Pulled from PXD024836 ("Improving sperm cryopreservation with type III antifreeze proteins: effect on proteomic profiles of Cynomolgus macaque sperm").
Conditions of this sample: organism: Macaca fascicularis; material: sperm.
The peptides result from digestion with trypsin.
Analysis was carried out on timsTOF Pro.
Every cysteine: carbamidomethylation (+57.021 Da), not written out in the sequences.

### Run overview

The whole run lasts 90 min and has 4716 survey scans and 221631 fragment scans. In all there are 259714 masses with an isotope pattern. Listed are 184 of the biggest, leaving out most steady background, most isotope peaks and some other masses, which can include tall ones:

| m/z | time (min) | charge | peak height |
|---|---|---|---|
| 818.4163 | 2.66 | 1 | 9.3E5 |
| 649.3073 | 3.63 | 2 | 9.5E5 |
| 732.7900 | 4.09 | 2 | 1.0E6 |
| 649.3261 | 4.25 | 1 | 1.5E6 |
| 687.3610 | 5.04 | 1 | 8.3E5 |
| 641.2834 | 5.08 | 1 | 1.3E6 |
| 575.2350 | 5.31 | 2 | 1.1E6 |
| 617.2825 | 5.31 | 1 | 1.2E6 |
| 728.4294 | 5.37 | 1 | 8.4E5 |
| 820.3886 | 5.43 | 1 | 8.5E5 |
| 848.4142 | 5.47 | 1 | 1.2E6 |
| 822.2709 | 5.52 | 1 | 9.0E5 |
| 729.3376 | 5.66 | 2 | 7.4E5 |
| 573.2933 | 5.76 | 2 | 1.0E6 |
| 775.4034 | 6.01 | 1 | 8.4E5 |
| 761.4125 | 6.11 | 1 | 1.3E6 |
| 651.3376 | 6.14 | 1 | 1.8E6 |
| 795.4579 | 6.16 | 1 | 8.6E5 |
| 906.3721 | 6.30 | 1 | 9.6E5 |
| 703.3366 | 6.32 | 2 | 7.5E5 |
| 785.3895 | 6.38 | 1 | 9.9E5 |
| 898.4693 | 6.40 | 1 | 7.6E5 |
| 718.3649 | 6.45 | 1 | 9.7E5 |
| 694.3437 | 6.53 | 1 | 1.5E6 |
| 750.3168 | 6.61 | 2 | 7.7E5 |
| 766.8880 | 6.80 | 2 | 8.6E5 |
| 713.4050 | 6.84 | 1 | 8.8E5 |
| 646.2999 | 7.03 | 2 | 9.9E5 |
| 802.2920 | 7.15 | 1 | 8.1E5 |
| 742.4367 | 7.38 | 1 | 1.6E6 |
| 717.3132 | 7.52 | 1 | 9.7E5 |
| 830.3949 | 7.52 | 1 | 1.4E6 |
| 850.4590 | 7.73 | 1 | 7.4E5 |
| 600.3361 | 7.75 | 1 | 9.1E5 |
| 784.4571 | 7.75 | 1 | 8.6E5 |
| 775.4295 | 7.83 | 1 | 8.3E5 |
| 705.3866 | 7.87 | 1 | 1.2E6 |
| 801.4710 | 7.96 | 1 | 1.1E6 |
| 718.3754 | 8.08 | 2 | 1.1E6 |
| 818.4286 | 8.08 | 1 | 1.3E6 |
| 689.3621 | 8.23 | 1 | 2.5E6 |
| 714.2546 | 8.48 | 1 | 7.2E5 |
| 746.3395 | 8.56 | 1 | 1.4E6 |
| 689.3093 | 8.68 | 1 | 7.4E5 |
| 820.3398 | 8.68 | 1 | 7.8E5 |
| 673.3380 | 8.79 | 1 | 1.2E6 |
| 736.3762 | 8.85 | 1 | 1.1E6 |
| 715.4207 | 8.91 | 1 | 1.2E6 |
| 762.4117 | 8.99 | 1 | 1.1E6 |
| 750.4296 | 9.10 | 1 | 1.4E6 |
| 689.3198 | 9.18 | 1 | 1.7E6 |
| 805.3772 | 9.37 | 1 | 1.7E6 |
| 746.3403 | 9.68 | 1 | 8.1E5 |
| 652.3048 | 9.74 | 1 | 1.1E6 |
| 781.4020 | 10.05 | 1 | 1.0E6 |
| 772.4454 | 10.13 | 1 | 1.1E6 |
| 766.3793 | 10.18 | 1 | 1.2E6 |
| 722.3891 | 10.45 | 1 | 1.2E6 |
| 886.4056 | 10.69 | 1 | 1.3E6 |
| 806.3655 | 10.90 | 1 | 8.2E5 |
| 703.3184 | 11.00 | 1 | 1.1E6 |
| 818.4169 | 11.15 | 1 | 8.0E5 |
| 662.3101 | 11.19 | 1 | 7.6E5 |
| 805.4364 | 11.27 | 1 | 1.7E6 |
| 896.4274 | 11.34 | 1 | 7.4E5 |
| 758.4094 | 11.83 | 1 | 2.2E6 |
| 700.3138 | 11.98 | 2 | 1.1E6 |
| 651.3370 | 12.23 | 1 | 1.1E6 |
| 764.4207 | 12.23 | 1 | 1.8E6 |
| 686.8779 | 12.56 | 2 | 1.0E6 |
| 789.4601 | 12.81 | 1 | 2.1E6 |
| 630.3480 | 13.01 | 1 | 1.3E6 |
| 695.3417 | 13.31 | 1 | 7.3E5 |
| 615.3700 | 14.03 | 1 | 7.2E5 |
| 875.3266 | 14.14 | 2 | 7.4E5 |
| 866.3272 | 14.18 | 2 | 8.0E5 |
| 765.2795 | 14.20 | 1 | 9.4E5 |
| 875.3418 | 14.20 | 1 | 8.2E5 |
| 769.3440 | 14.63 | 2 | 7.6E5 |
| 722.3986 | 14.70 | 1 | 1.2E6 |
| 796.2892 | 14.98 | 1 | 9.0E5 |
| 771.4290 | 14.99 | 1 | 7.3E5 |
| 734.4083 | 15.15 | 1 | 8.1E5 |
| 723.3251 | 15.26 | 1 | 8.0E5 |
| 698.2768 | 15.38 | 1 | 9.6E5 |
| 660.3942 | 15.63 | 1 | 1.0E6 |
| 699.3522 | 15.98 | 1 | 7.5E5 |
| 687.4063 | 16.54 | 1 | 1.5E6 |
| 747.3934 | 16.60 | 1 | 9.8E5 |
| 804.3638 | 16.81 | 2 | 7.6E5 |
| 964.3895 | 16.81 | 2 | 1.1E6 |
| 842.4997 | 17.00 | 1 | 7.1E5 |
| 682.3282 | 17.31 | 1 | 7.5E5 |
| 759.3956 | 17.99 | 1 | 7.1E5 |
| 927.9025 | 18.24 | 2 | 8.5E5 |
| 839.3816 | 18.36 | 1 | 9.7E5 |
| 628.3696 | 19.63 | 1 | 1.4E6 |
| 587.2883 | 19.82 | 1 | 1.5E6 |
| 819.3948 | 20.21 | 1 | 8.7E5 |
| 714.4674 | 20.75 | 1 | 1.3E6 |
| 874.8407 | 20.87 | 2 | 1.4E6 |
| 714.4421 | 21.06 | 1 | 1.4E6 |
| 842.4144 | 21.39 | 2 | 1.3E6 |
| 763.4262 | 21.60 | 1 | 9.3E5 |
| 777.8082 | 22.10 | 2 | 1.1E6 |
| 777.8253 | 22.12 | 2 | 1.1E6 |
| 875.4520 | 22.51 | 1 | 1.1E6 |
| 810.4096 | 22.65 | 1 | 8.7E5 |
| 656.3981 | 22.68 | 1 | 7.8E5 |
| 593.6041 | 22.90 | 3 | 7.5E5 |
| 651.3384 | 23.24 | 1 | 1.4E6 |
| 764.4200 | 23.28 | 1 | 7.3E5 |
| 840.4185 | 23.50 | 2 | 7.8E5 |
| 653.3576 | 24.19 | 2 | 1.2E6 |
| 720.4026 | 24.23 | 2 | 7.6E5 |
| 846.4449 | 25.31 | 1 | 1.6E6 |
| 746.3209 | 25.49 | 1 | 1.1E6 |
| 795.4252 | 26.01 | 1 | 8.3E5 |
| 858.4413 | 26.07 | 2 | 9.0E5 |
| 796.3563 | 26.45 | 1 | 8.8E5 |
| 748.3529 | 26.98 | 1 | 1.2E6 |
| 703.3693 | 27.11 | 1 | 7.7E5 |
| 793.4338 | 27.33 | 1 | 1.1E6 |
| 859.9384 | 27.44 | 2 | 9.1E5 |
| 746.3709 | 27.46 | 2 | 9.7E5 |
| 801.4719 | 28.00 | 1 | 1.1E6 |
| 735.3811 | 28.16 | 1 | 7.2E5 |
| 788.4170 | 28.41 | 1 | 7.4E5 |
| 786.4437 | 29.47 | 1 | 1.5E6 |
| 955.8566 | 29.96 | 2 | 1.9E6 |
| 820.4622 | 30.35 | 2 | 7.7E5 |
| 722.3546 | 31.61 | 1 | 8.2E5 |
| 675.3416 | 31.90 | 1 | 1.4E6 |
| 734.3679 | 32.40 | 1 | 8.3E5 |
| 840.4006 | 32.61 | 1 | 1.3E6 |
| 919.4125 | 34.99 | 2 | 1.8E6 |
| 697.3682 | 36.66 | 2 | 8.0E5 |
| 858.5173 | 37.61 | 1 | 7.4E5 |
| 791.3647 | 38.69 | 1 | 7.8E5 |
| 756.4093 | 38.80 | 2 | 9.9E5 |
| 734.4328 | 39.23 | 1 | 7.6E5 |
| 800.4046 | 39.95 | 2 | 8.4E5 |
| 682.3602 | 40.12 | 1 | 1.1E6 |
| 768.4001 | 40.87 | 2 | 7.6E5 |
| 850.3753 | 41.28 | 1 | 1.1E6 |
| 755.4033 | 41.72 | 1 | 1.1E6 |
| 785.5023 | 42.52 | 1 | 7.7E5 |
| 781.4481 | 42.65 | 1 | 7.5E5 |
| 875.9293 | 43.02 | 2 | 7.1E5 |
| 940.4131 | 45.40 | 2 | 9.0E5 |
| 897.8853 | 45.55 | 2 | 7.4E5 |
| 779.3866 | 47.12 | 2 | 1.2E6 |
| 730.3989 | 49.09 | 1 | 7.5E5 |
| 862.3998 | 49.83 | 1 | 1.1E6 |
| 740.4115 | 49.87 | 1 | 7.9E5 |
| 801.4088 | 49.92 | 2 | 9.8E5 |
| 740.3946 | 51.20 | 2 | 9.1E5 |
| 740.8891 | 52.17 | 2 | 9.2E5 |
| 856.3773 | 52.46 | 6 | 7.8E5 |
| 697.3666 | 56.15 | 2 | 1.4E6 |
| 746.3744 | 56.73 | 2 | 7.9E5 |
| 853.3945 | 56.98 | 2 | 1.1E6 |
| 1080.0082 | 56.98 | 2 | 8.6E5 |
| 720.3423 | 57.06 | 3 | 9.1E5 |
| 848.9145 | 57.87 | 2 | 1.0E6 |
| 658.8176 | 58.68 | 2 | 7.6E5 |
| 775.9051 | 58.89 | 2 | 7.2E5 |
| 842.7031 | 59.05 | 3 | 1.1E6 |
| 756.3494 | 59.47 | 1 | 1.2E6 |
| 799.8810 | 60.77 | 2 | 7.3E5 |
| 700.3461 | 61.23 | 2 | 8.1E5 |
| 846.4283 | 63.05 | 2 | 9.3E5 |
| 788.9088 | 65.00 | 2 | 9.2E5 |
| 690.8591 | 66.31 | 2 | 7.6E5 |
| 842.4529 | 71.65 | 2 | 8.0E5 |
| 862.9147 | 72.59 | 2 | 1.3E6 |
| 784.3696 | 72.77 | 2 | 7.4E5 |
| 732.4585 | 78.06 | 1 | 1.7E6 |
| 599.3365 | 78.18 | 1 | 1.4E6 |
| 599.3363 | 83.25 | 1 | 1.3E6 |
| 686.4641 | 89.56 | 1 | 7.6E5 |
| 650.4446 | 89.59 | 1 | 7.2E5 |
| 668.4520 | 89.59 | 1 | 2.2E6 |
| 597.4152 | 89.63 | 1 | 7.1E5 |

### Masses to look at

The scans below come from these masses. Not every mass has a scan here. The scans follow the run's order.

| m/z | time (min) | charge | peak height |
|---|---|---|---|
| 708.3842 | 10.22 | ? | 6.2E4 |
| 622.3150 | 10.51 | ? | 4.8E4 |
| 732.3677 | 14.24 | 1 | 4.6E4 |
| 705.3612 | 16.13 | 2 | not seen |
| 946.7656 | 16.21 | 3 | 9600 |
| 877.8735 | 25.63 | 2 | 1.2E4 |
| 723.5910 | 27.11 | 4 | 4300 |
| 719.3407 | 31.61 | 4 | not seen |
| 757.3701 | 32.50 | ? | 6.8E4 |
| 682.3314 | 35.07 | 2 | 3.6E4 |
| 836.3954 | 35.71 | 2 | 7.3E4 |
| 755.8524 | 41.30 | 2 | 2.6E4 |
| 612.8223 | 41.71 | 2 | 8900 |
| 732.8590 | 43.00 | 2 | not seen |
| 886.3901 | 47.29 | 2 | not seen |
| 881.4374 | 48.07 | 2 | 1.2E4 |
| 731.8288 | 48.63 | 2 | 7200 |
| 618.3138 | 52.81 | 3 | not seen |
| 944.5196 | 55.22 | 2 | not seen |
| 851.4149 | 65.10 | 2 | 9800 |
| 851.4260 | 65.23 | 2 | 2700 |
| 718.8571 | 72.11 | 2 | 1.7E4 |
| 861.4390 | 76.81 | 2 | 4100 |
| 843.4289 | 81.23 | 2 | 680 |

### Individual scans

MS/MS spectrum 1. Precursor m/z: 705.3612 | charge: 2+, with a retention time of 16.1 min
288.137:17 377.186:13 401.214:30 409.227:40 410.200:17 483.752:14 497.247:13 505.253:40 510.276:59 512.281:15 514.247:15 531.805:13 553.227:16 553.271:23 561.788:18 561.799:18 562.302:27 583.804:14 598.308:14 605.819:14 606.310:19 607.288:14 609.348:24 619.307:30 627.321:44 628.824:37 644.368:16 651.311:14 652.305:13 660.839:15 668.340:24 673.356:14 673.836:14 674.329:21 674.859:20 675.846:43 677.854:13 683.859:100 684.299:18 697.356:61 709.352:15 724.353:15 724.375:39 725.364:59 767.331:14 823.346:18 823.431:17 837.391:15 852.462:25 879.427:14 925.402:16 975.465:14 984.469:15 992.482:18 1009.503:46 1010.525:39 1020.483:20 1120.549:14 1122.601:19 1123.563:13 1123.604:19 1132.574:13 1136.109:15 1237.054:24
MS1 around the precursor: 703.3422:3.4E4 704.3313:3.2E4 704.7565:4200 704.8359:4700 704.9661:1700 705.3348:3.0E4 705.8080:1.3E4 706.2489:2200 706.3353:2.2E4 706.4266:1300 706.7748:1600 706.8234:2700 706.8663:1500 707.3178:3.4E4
Peak labels: 409.23 y3 +HPR; 510.28 y4 +T; 609.35 y5 +V; 724.38 y6 +D; 1009.50 y8 +NK[Carbamyl]; 505.25 y8^2; 1122.60 y9 +I; 561.80 y9^2; 627.32 y10^2 +M; 288.14 b3 +GVM; 401.21 b4 +I; 992.48 y8-NH3; 668.34 y11-NH3^2; 497.25 b5-H2O; 984.47 b9-NH3; 1120.55 b10-H2O; 1123.60 y9 13C
ID: GVMINK[Carbamyl]DVTHPR
Confidence: likely, 80%

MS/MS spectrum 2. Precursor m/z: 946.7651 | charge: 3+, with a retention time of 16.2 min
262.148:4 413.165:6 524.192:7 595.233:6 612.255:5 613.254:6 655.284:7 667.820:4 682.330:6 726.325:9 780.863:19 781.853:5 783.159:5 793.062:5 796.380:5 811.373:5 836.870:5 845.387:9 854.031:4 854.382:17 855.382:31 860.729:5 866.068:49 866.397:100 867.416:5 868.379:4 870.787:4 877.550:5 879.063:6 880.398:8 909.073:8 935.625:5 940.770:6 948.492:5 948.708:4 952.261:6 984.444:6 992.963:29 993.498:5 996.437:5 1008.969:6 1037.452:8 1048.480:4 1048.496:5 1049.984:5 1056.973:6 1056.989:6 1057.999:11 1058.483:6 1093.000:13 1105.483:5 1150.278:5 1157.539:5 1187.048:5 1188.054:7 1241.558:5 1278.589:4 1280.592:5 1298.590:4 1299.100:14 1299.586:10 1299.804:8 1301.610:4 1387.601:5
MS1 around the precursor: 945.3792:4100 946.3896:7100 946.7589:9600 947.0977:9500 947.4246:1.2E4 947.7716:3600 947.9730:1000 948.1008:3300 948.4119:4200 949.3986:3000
Peak labels: 262.15 y2 +SR; 1105.48 y10; 667.82 y12^2 +TK; 780.86 y14^2 +PE; 880.40 y16^2 +AQ; 992.96 y18^2 +PQ; 1056.99 y19^2 +Q; 1298.59 y24^2; 909.07 y25^3 +E; 655.28 b6; 726.33 b7 +A; 854.38 b8 +Q; 1278.59 b12; 867.42 b16^2; 1008.97 b19^2 +PEG; 984.44 y18-NH3^2; 1048.48 y19-NH3^2; 1241.56 y23-NH3^2; 1280.59 b24-NH3^2; 940.77 precursor-H2O^3; 413.17 internal EPEG; 612.26 internal PEGEAQ
ID: LEPEGEAQPQAQPETKPEGT[Dehydrated]AM[Oxidation]QMSR
Confidence: unlikely, 15%
Runners-up: LEPEGEAQPQAQPETKPEGT[Dehydrated]AMQM[Oxidation]SR - unlikely, 10%; LEPEGEAQPQAQPETKPE[Dehydrated]GTAM[Oxidation]QMSR - unlikely, 5%

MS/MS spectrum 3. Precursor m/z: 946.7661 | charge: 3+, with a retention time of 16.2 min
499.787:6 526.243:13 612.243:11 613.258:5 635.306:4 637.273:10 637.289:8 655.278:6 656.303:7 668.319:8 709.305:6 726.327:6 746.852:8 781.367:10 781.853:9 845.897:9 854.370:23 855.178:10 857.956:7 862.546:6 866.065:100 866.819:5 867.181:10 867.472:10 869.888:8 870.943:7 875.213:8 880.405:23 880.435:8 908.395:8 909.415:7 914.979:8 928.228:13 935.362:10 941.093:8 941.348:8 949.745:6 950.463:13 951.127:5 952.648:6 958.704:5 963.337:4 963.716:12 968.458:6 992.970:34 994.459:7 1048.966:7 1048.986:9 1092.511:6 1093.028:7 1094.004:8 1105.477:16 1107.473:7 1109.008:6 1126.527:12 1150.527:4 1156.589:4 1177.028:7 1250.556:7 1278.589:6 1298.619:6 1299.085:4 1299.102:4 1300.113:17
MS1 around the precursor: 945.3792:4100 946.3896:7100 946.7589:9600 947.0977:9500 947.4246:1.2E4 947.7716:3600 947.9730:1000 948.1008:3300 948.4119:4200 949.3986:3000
Peak labels: 1105.48 y10; 880.41 y16^2; 992.97 y18^2 +PQ; 1092.51 y20^2 +AQ; 866.07 y24^3; 526.24 b5; 726.33 b7 +EA; 1150.53 b11; 1278.59 b12 +Q; 1177.03 y22-NH3^2; 637.29 b6-H2O; 941.09 precursor-NH3^3
ID: LEPEGEAQPQAQPETKPEGT[Dehydrated]AM[Oxidation]QMSR
Confidence: unlikely, 15%
Runners-up: LEPEGEAQPQAQPETKPEGTAM[Oxidation]QMS[Dehydrated]R - unlikely, 10%; LEPEGEAQPQAQPETKPE[Dehydrated]GTAM[Oxidation]QMSR - unlikely, 5%; LEPEGEAQPQAQPETKPE[Dehydrated]GTAMQM[Oxidation]SR - unlikely, 5%

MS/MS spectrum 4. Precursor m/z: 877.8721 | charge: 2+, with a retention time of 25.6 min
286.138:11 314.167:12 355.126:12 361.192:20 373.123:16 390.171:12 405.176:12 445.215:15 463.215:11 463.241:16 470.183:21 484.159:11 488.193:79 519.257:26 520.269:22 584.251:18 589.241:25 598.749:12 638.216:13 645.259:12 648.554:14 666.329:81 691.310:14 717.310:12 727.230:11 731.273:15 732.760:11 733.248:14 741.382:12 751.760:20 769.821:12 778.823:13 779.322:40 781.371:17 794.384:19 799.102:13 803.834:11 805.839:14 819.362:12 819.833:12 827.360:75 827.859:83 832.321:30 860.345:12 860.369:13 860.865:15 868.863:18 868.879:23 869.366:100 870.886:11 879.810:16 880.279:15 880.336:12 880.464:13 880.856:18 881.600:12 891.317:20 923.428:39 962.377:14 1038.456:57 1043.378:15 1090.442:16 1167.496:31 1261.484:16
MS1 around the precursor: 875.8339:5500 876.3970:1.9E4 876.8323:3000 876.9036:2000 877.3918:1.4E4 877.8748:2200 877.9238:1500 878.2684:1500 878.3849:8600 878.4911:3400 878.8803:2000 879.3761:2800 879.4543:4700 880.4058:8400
Peak labels: 361.19 y2 +WR; 519.26 y4 +GT; 666.33 y5 +F; 794.38 y6 +Q; 923.43 y7 +E; 1038.46 y8 +D; 778.82 y13^2; 827.36 y14^2 +P; 286.14 b3 +TPS; 488.19 b5 +SD; 589.24 b6 +T; 832.32 b8 +QD; 445.22 y3-NH3; 769.82 y13-H2O^2; 470.18 b5-H2O; 868.88 precursor-H2O^2; 869.37 precursor-NH3^2; 405.18 internal EQF; 827.86 y14^2 13C
ID: TPSSDTQDEQFGTWR
Confidence: confident, 99%

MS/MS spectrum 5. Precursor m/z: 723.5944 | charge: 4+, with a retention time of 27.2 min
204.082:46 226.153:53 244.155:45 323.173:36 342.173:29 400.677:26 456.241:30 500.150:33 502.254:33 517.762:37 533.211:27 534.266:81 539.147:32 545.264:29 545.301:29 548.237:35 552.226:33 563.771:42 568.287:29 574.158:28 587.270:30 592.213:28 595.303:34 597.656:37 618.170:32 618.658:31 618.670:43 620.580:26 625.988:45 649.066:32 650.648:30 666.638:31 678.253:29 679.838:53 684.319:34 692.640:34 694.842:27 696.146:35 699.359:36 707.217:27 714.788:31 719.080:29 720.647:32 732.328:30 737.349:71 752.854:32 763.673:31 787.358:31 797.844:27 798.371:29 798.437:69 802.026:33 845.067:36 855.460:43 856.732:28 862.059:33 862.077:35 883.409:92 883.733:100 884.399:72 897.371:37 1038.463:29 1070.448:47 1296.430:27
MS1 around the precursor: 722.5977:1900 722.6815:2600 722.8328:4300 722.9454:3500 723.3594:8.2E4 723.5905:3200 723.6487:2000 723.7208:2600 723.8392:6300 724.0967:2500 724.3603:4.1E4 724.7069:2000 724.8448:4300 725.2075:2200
Peak labels: 545.26 y9^2; 752.85 y14^2; 545.30 b6; 798.44 b9 +PGV; 855.46 b10 +G; 534.27 b12^2 +PD; 737.35 b16^2; 226.15 y2-H2O; 1038.46 y20-NH3^2; 342.17 b4-H2O; 719.08 precursor-NH3^4
ID: KGSSGKPGVGPDGDFSSPGSGHYM[Oxidation]LLDPK as its M+1 isotope
Confidence: possible, 60%

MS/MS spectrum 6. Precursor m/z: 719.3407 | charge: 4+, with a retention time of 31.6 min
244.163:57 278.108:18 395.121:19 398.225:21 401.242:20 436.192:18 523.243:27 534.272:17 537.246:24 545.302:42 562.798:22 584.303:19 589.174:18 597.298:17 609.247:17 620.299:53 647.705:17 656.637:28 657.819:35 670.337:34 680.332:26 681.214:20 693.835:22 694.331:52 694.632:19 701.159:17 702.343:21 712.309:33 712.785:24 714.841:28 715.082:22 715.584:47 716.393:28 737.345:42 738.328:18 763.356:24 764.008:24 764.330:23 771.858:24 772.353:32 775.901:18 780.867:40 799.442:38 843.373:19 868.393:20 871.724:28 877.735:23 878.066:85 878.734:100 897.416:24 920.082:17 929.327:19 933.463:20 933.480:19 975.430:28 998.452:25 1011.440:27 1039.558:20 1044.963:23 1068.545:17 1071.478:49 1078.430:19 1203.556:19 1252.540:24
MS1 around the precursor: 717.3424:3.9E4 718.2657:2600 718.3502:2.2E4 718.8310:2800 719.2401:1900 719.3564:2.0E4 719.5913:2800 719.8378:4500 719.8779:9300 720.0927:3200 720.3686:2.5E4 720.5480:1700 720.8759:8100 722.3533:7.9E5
Peak labels: 244.16 y2 +PK; 716.39 y6; 657.82 y12^2; 545.30 b6; 534.27 b12^2; 562.80 b13^2 +G; 620.30 b14^2 +D; 693.84 b15^2 +F; 737.35 b16^2 +S; 780.87 b17^2 +S; 998.45 b22^2; 764.01 b24^3 +YM; 877.74 b27^3 +LLD; 771.86 b17-H2O^2; 772.35 b17-NH3^2; 1071.48 b23-NH3^2; 714.84 precursor-H2O^4; 715.08 precursor-NH3^4; 436.19 internal PGSGH; 523.24 internal PGVGPD
ID: KGSSGKPGVGPDGDFSSPGSGHYMLLDPK
Confidence: probable, 90%

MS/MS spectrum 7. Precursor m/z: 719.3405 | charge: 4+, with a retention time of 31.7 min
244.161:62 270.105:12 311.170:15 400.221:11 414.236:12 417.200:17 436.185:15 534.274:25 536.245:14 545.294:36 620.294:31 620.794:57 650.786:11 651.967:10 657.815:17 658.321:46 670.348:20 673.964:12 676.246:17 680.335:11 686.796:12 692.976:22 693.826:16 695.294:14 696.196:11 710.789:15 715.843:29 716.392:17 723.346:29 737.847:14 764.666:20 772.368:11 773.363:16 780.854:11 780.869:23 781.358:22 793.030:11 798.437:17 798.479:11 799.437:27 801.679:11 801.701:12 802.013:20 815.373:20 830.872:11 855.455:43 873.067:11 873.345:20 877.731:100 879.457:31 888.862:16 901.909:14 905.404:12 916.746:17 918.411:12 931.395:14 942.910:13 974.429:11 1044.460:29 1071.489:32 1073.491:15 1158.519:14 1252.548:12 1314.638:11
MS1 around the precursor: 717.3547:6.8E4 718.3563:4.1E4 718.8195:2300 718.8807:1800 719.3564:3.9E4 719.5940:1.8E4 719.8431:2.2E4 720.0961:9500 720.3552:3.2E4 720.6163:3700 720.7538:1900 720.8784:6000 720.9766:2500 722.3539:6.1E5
Same precursor as scan 6 and at about the same time. Shared peaks include scan 6's b12^2, b14^2, b15^2, b17^2, b27^3, y2, y6 and y12^2.
Peak labels: 244.16 y2 +PK; 716.39 y6; 879.46 y7 +Y; 1314.64 y12; 657.82 y12^2; 673.96 y19^3; 692.98 y20^3 +G; 417.20 b5; 545.29 b6 +K; 798.44 b9 +PGV; 855.46 b10 +G; 534.27 b12^2 +PD; 620.29 b14^2 +GD; 693.83 b15^2 +F; 780.87 b17^2 +SS; 801.70 b25^3; 877.73 b27^3 +LD; 1071.49 b23-NH3^2; 270.11 internal GPD; 311.17 internal PGVG; 436.19 internal PGSGH
ID: KGSSGKPGVGPDGDFSSPGSGHYMLLDPK
Confidence: probable, 90%

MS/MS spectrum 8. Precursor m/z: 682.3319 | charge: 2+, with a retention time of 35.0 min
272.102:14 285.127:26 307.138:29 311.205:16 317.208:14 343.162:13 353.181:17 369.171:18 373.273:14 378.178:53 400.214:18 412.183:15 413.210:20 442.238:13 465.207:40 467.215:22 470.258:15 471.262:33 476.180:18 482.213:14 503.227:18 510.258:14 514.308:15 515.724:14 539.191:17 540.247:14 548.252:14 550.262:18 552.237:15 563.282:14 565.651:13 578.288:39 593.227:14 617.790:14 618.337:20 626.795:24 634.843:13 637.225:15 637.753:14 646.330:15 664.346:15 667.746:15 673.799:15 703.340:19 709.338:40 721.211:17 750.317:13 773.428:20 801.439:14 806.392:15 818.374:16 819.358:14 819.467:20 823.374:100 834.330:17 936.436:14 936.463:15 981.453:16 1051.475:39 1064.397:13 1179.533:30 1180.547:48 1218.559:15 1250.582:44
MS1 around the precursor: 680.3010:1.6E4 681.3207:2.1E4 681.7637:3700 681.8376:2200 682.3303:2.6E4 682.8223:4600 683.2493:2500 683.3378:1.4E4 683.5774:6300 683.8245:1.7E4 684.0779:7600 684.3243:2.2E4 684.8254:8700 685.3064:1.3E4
Peak labels: 307.14 y2 +CK; 378.18 y3 +A; 465.21 y4 +S; 578.29 y5 +L; 709.34 y6 +M; 823.37 y7 +N; 412.18 y7^2; 936.46 y8 +I; 1051.48 y9 +D; 1179.53 y11 +GA; 1250.58 y12 +A
ID: IAGADINMLSACK
Confidence: confident, 99%

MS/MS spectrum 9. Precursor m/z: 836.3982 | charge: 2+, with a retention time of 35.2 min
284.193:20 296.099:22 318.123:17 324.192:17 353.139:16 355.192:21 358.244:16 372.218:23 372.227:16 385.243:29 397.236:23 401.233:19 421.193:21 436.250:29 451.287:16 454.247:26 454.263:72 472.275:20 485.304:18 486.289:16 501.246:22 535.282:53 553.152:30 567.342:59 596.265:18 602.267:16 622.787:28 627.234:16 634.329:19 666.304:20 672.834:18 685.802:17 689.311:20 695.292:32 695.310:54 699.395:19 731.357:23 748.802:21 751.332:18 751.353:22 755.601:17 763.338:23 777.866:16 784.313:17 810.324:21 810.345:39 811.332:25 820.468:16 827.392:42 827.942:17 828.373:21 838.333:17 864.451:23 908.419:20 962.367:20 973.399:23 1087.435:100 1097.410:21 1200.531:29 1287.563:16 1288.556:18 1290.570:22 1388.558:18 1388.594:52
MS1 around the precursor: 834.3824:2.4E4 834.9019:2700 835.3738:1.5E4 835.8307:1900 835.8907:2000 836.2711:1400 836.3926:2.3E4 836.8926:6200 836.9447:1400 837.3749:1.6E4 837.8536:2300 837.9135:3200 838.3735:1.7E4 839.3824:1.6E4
Peak labels: 372.23 y3 +PQK; 535.28 y4 +Y; 695.31 y5 +C; 810.35 y6 +D; 973.40 y7 +Y; 1087.44 y8 +N; 1200.53 y9 +L; 1287.56 y10 +S; 1388.59 y11 +T; 751.35 y12^2 +I; 284.19 b3 +VAI; 385.24 b4 +T; 472.28 b5 +S; 699.40 b7 +LN; 355.19 y3-NH3; 685.80 y11-H2O^2; 777.87 y13-H2O^2; 454.26 b5-H2O; 567.34 b6-H2O; 827.39 precursor-H2O^2; 1288.56 y10 13C
ID: VAITSLNYDCYPQK
Confidence: confident, 99%

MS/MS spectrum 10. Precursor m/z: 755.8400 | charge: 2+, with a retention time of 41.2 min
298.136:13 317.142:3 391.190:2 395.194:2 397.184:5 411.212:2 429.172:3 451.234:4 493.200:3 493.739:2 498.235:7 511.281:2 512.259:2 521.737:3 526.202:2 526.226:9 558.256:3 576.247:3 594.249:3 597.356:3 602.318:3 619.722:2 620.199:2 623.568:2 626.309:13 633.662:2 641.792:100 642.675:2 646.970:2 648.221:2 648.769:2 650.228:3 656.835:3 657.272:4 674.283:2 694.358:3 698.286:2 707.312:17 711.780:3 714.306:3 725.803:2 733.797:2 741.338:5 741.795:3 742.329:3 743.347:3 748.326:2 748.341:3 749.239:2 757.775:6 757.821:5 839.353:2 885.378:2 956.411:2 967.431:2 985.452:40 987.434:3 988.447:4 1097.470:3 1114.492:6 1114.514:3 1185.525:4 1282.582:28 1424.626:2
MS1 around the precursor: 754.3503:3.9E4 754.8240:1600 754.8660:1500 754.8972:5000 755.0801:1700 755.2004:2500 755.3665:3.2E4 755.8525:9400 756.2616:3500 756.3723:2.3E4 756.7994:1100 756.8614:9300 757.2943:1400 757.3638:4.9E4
Peak labels: 411.21 y3 +TYK; 512.26 y4 +T; 626.31 y5 +N; 741.34 y6 +D; 985.45 y8 +PF; 1114.51 y9 +E; 1185.53 y10 +A; 1282.58 y11 +P; 641.79 y11^2; 707.31 y12^2 +M; 397.18 b4; 526.23 b5 +E; 885.38 b8 +PFD; 967.43 y8-H2O; 1097.47 y9-NH3; 498.24 a5; 298.14 internal PAE; 317.14 internal NTT; 429.17 internal MPAE
ID: PMPAEPFDNTTYK
Confidence: confident, 99%

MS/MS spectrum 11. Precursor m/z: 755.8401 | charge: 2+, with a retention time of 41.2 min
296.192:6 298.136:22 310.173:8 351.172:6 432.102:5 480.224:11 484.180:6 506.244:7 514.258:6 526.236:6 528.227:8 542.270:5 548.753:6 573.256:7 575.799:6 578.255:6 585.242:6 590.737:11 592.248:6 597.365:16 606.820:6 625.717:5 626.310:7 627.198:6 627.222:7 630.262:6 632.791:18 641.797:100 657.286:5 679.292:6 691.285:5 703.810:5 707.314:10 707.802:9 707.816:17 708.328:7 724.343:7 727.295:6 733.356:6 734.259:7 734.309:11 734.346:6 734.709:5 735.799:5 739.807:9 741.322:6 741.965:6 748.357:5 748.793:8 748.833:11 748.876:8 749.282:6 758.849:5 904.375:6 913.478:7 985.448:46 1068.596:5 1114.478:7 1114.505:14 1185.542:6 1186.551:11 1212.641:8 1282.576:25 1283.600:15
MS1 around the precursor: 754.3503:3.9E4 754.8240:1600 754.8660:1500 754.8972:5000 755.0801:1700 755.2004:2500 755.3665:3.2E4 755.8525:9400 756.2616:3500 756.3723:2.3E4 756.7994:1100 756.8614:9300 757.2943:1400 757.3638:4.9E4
The same precursor as scan 10 and at about the same time. Recurring here: that scan's y5, y6, y8, y9, y10, y11, y11^2 and y12^2.
Peak labels: 310.17 y2 +YK; 626.31 y5 +NTT; 741.32 y6 +D; 985.45 y8 +PF; 1114.51 y9 +E; 1185.54 y10 +A; 1282.58 y11 +P; 641.80 y11^2; 707.31 y12^2 +M; 526.24 b5; 548.75 y9-H2O^2; 632.79 y11-H2O^2; 298.14 internal PAE; 657.29 internal PAEPFD; 707.82 y12^2 13C
ID: PMPAEPFDNTTYK
Confidence: confident, 99%

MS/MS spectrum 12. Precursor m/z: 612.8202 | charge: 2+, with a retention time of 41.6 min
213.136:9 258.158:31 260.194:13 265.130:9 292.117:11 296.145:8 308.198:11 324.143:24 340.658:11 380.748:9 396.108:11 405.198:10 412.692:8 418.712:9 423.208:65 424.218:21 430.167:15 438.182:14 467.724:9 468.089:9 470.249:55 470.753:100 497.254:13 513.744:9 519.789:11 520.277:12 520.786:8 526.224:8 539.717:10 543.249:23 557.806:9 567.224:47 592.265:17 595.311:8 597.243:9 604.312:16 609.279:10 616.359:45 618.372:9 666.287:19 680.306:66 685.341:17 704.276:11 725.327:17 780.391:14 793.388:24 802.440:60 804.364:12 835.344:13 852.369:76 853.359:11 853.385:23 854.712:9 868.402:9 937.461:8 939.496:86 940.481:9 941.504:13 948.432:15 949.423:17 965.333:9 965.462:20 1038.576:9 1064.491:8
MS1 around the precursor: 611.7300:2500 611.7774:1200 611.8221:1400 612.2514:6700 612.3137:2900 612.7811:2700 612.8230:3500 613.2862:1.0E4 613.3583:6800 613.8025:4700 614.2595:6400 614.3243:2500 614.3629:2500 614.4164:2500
Peak labels: 260.19 y2 +IK; 616.36 y5 +NEL; 802.44 y6 +W; 939.50 y7 +H; 470.25 y7^2; 1038.58 y8 +V; 519.79 y8^2; 423.21 b3 +WVH; 609.28 b4 +W; 852.37 b6 +NE; 965.46 b7 +L; 405.20 b3-H2O; 296.15 b4-H2O^2; 835.34 b6-NH3; 948.43 b7-NH3; 258.16 a2; 937.46 a7; 604.31 precursor-NH3^2; 324.14 internal HW; 430.17 internal WNE; 438.18 internal HWN; 543.25 internal WNEL; 567.22 internal HWNE
ID: WVHWNELIK
Confidence: confident, 99%

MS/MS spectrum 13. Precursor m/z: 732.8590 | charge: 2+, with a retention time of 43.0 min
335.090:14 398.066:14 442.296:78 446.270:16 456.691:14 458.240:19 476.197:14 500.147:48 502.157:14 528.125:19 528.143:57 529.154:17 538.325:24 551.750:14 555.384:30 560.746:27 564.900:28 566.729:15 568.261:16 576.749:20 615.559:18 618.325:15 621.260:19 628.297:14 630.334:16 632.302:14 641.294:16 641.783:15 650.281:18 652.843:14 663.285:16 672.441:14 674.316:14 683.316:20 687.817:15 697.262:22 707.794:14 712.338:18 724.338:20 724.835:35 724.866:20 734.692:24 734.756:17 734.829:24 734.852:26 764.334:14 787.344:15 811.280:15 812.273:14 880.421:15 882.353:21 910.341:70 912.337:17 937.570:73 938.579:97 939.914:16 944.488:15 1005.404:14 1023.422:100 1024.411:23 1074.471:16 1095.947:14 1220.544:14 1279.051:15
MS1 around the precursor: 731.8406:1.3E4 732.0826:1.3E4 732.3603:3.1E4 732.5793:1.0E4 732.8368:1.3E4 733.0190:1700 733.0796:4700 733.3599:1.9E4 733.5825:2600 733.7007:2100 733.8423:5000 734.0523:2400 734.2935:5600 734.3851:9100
Peak labels: 442.30 y4; 555.38 y5 +L; 937.57 y8 +PWV; 528.14 b4; 811.28 b6 +PW; 910.34 b7 +V; 1023.42 b8 +L; 560.75 b9^2 +P; 1005.40 b8-H2O; 551.75 b9-H2O^2; 500.15 a4; 724.34 precursor-NH3^2
ID: DDCHPWVLPVVK
Confidence: likely, 65%

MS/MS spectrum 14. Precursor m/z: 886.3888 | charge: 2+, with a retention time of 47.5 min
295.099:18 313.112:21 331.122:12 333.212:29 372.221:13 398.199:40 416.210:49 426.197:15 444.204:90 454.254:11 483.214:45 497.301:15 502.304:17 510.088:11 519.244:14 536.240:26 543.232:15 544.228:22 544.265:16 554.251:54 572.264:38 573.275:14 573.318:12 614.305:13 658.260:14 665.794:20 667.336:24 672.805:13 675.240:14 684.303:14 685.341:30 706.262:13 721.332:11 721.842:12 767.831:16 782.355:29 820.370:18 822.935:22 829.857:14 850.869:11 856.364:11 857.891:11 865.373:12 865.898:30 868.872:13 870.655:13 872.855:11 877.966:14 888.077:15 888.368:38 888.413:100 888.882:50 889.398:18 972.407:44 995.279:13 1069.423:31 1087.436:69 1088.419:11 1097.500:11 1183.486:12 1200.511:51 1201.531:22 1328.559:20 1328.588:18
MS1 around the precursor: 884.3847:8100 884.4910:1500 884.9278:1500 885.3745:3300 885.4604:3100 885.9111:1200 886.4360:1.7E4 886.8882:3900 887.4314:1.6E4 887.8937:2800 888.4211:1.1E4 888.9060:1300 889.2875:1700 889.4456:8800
Peak labels: 543.23 y4; 658.26 y5 +D; 972.41 y8 +SNL; 1087.44 y9 +D; 544.23 y9^2; 1200.51 y10 +I; 1328.59 y12 +GA; 721.33 y13^2 +I; 331.12 b4; 444.20 b5 +I; 572.26 b7 +GA; 685.34 b8 +I; 820.37 b16^2; 1069.42 y9-H2O; 1183.49 y10-NH3; 313.11 b4-H2O; 426.20 b5-H2O; 483.21 b6-H2O; 554.25 b7-H2O; 667.34 b8-H2O; 782.36 b9-H2O; 1097.50 b12-NH3; 416.21 a5; 544.27 a7
ID: EGSGIGAIDSNLDWSHN
Confidence: confident, 99%

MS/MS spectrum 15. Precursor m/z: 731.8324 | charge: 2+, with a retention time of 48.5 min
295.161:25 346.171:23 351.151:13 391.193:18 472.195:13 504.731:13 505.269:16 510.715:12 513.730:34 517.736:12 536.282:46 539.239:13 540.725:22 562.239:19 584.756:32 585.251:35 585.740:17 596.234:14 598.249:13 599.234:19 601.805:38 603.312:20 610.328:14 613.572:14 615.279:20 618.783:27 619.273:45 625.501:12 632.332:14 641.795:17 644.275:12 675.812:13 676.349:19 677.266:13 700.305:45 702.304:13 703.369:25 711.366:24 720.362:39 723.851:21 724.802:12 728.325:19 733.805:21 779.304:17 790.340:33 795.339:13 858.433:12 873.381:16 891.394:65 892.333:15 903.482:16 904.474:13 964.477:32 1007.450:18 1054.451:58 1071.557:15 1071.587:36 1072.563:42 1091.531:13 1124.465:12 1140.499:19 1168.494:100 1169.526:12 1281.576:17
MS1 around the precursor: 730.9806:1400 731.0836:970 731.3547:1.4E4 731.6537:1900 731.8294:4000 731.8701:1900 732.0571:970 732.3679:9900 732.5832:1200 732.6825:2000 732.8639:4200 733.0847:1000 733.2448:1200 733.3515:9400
Peak labels: 295.16 y2 +LY; 391.19 b3 +YLN; 790.34 b6 +DHF; 891.39 b7 +T; 1054.45 b8 +Y; 1168.49 b9 +N; 584.76 b9^2; 1281.58 b10 +L; 873.38 b7-H2O; 1140.50 a9
ID: YLNDHFTYNLY
Confidence: confident, 98%

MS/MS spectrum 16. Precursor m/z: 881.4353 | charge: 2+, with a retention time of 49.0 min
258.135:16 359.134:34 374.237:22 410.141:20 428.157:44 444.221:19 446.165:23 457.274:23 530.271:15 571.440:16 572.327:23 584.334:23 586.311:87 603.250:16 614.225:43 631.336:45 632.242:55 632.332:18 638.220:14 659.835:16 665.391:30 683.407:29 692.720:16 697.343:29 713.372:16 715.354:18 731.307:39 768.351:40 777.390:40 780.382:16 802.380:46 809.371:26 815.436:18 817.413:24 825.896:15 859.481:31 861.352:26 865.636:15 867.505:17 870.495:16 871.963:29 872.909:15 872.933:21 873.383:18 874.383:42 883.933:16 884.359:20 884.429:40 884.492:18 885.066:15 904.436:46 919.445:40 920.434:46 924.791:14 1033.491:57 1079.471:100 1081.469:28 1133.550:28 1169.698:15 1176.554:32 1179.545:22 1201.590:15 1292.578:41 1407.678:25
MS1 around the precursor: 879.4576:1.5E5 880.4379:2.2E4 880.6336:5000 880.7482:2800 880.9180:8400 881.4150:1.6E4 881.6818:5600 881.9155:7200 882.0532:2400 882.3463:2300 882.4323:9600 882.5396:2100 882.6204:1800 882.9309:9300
Peak labels: 374.24 y3 +QVK; 586.31 y5 +PD; 715.35 y6 +E; 919.45 y8 +GF; 1079.47 y9 +C; 1292.58 y11 +NV; 768.35 y14^2 +GSV; 584.33 b6; 683.41 b7 +V; 1176.55 b11; 697.34 y6-H2O; 665.39 b7-H2O; 872.93 precursor-NH3^2
ID: ILGSVNVCGFEPDQVK
Confidence: confident, 99%

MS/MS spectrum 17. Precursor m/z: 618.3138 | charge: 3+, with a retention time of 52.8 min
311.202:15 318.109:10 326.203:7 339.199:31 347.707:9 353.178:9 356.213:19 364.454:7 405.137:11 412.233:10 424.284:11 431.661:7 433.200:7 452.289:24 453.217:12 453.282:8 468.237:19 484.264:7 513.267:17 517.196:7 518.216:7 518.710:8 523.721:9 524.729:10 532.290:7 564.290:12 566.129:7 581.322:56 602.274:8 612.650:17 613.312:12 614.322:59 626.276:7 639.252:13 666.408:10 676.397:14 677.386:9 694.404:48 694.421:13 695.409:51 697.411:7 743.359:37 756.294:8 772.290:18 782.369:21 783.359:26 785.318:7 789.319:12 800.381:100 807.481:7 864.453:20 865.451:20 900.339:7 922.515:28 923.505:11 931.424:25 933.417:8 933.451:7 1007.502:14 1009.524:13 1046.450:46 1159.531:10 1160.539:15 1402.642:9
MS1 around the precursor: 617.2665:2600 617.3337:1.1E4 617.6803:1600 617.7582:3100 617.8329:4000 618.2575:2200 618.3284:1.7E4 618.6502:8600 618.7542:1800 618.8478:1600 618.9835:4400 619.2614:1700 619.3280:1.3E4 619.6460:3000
Peak labels: 412.23 y3 +HQK; 513.27 y4 +T; 614.32 y5 +T; 743.36 y6 +E; 800.38 y7 +G; 931.42 y8 +M; 1046.45 y9 +D; 523.72 y9^2; 1159.53 y10 +L; 339.20 b3 +PQI; 452.29 b4 +I; 581.32 b5 +E; 694.42 b6 +L; 807.48 b7 +L; 922.52 b8 +D; 782.37 y7-H2O; 783.36 y7-NH3; 564.29 b5-NH3; 676.40 b6-H2O; 677.39 b6-NH3; 311.20 a3; 612.65 precursor-NH3^3; 318.11 internal MGE; 356.21 internal IIE; 1160.54 y10 13C
ID: PQIIELLDMGETTHQK
Confidence: confident, 99%

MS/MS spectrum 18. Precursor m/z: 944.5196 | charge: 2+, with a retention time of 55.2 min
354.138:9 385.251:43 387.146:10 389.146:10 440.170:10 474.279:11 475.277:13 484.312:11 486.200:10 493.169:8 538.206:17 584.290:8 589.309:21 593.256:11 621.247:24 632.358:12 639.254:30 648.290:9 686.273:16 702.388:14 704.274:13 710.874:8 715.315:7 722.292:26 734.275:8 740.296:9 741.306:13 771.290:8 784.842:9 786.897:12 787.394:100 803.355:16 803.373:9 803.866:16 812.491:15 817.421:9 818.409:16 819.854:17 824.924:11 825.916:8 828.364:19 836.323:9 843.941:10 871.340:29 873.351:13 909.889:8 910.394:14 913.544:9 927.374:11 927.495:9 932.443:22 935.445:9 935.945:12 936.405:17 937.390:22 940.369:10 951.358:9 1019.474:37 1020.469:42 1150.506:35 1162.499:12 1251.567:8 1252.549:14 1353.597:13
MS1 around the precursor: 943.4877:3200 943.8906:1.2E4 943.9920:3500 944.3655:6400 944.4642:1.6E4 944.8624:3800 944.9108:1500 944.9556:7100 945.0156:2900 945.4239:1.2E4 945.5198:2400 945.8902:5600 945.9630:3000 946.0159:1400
Peak labels: 385.25 y3 +PLR; 812.49 y7; 913.54 y8 +T; 632.36 b5
ID: LLLEYTNQTTQVVPLR
Confidence: possible, 60%

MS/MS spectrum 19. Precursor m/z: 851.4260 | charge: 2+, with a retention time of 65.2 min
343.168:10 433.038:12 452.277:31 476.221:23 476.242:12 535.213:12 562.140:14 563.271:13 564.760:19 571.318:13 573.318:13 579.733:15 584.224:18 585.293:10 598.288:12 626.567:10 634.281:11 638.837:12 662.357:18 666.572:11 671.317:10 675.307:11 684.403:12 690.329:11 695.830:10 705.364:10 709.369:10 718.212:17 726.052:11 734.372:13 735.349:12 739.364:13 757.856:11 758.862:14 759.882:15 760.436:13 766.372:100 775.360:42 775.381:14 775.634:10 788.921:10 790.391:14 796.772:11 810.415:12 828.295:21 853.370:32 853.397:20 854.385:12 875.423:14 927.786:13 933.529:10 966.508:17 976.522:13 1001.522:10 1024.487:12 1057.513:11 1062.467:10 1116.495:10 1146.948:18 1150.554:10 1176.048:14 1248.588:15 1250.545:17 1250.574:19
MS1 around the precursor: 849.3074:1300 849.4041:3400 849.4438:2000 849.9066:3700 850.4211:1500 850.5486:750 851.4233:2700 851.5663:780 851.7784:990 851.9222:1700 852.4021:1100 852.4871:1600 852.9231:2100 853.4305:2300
Peak labels: 476.22 y3 +WDR; 775.38 y6 +GEL; 1250.57 y10; 766.37 y13^2 +PAI; 757.86 y13-NH3^2; 810.42 b8-H2O; 966.51 b10-H2O
ID: GLPAITQM[Oxidation]VGELWDR
Confidence: probable, 90%

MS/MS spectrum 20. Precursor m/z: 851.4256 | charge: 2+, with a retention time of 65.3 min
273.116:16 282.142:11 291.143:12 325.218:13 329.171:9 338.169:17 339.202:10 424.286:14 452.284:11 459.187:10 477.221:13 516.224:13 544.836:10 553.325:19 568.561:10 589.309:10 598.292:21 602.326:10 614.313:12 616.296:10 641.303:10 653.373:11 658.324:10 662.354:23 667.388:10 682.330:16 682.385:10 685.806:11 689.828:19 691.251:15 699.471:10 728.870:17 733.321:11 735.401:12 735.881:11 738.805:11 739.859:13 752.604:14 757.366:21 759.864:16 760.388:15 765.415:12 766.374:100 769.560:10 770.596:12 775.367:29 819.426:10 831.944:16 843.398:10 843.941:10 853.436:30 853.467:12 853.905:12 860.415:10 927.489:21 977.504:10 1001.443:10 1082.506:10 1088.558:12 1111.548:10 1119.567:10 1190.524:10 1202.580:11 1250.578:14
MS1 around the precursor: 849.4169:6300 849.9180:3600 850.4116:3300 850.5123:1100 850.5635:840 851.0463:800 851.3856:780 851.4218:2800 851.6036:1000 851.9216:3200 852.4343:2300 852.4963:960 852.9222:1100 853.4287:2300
Same precursor as scan 19 and at about the same time. Recurring here: that scan's y6, y10 and y13^2.
Peak labels: 589.31 y4; 775.37 y6 +GE; 1250.58 y10; 682.33 y11^2 +I; 766.37 y13^2 +PA; 339.20 b4; 452.28 b5 +I; 553.33 b6 +T; 927.49 b9 +QM[Oxidation]V; 273.12 y2-NH3; 757.37 y6-H2O; 424.29 a5; 819.43 precursor-CH4SO^2
ID: GLPAITQM[Oxidation]VGELWDR
Confidence: probable, 90%

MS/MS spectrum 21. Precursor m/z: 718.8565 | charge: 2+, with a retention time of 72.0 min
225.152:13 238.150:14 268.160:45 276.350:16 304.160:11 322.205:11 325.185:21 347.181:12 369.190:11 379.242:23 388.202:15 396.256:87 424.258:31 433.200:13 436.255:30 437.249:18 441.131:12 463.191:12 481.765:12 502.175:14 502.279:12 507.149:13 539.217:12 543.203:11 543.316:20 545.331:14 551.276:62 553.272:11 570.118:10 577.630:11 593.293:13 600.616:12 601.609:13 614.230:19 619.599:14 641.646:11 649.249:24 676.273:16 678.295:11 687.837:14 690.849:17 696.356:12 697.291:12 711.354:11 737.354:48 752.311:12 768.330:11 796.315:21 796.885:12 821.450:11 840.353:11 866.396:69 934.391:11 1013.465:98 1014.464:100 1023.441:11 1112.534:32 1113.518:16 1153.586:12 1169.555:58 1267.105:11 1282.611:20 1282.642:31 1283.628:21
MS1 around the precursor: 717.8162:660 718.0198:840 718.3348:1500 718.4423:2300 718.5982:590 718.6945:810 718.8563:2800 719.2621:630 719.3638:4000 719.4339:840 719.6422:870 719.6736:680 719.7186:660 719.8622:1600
Peak labels: 436.26 y4; 551.28 y5 +D; 737.35 y6 +W; 369.19 y6^2; 866.40 y7 +E; 1013.47 y8 +F; 1112.53 y9 +V; 1169.56 y10 +G; 1282.64 y11 +L; 268.16 b3 +GPL; 325.19 b4 +G; 424.26 b5 +V; 396.26 a5; 463.19 internal FEW; 1014.46 y8 13C
ID: GPLGVFEWDAFAK
Confidence: possible, 50%
Runners-up: GPIGVFEWDAFAK - possible, 50%

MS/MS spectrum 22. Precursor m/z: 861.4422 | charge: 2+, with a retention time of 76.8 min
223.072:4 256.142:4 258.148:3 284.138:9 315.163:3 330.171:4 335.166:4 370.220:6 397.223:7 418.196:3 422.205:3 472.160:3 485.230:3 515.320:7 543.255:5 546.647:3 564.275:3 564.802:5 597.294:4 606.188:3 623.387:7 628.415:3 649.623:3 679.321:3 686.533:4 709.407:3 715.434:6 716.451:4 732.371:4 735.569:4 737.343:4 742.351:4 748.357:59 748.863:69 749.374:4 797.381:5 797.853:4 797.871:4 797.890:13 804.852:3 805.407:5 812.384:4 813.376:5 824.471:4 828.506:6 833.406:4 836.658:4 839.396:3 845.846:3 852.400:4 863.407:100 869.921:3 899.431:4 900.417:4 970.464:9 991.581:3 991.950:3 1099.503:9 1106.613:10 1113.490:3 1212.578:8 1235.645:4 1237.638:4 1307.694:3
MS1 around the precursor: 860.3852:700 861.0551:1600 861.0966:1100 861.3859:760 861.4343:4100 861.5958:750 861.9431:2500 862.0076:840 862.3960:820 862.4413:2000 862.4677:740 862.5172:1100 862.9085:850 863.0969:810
Peak labels: 335.17 y3 +MGK; 422.21 y4 +S; 564.28 y6 +AA; 812.38 y8 +FT; 899.43 y9 +S; 970.46 y10 +A; 1099.50 y11 +E; 1212.58 y12 +L; 748.36 y14^2 +PW; 623.39 b5; 397.22 internal LPW; 748.86 y14^2 13C
ID: LLPWLEASFTAASMGK
Confidence: confident, 99%

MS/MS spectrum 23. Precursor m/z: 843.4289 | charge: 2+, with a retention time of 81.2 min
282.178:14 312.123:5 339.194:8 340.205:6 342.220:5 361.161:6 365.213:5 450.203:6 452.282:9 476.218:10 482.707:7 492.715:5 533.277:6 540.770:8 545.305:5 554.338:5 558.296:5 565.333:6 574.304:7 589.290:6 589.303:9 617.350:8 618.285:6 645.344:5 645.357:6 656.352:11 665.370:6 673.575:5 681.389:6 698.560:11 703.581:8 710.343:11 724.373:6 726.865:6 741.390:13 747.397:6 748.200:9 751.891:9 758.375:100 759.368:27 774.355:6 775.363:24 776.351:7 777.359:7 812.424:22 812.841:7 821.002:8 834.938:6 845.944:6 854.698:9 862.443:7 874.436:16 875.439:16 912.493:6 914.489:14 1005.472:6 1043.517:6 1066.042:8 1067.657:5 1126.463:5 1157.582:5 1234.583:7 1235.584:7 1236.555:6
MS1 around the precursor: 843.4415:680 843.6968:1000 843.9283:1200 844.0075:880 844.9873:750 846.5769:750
Compared with scan 20, this peptide measures about 15.99 Da lighter. Recurring here: scan 20's b4, b5, y4 and y6. Moved by the same mass, divided by the ion's charge: that scan's y10 to 1234.58, y13^2 to 758.38.
Peak labels: 476.22 y3 +WDR; 589.30 y4 +L; 775.36 y6 +GE; 874.44 y7 +V; 1005.47 y8 +M; 1234.58 y10 +TQ; 758.38 y13^2 +PAI; 339.19 b4; 452.28 b5 +I; 681.39 b7 +TQ; 812.42 b8 +M; 282.18 internal LPA; 875.44 y7 13C; 1235.58 y10 13C
ID: GLPAITQMVGELWDR
Confidence: confident, 99%

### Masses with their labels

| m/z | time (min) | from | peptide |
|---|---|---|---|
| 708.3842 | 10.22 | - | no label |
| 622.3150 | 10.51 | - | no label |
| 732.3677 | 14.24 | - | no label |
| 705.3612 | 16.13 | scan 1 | GVMINK[Carbamyl]DVTHPR (uncertain) |
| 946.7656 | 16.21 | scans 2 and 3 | LEPEGEAQPQAQPETKPEGT[Dehydrated]AM[Oxidation]QMSR (only a guess) |
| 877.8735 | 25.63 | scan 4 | TPSSDTQDEQFGTWR |
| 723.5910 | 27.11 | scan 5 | KGSSGKPGVGPDGDFSSPGSGHYM[Oxidation]LLDPK as its M+1 isotope (uncertain) |
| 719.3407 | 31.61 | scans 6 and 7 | KGSSGKPGVGPDGDFSSPGSGHYMLLDPK |
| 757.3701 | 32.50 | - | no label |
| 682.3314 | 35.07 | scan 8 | IAGADINMLSACK |
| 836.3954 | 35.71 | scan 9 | VAITSLNYDCYPQK |
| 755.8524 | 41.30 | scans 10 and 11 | PMPAEPFDNTTYK |
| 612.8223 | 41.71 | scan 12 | WVHWNELIK |
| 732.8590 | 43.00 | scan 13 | DDCHPWVLPVVK (uncertain) |
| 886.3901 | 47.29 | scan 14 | EGSGIGAIDSNLDWSHN |
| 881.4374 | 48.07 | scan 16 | ILGSVNVCGFEPDQVK |
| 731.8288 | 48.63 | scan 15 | YLNDHFTYNLY |
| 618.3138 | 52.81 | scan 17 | PQIIELLDMGETTHQK |
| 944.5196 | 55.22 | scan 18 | LLLEYTNQTTQVVPLR (uncertain) |
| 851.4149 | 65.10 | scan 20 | GLPAITQM[Oxidation]VGELWDR |
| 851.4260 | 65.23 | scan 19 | GLPAITQM[Oxidation]VGELWDR |
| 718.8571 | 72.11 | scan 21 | GPLGVFEWDAFAK (I or L uncertain) |
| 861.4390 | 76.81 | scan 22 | LLPWLEASFTAASMGK |
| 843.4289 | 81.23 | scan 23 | GLPAITQMVGELWDR |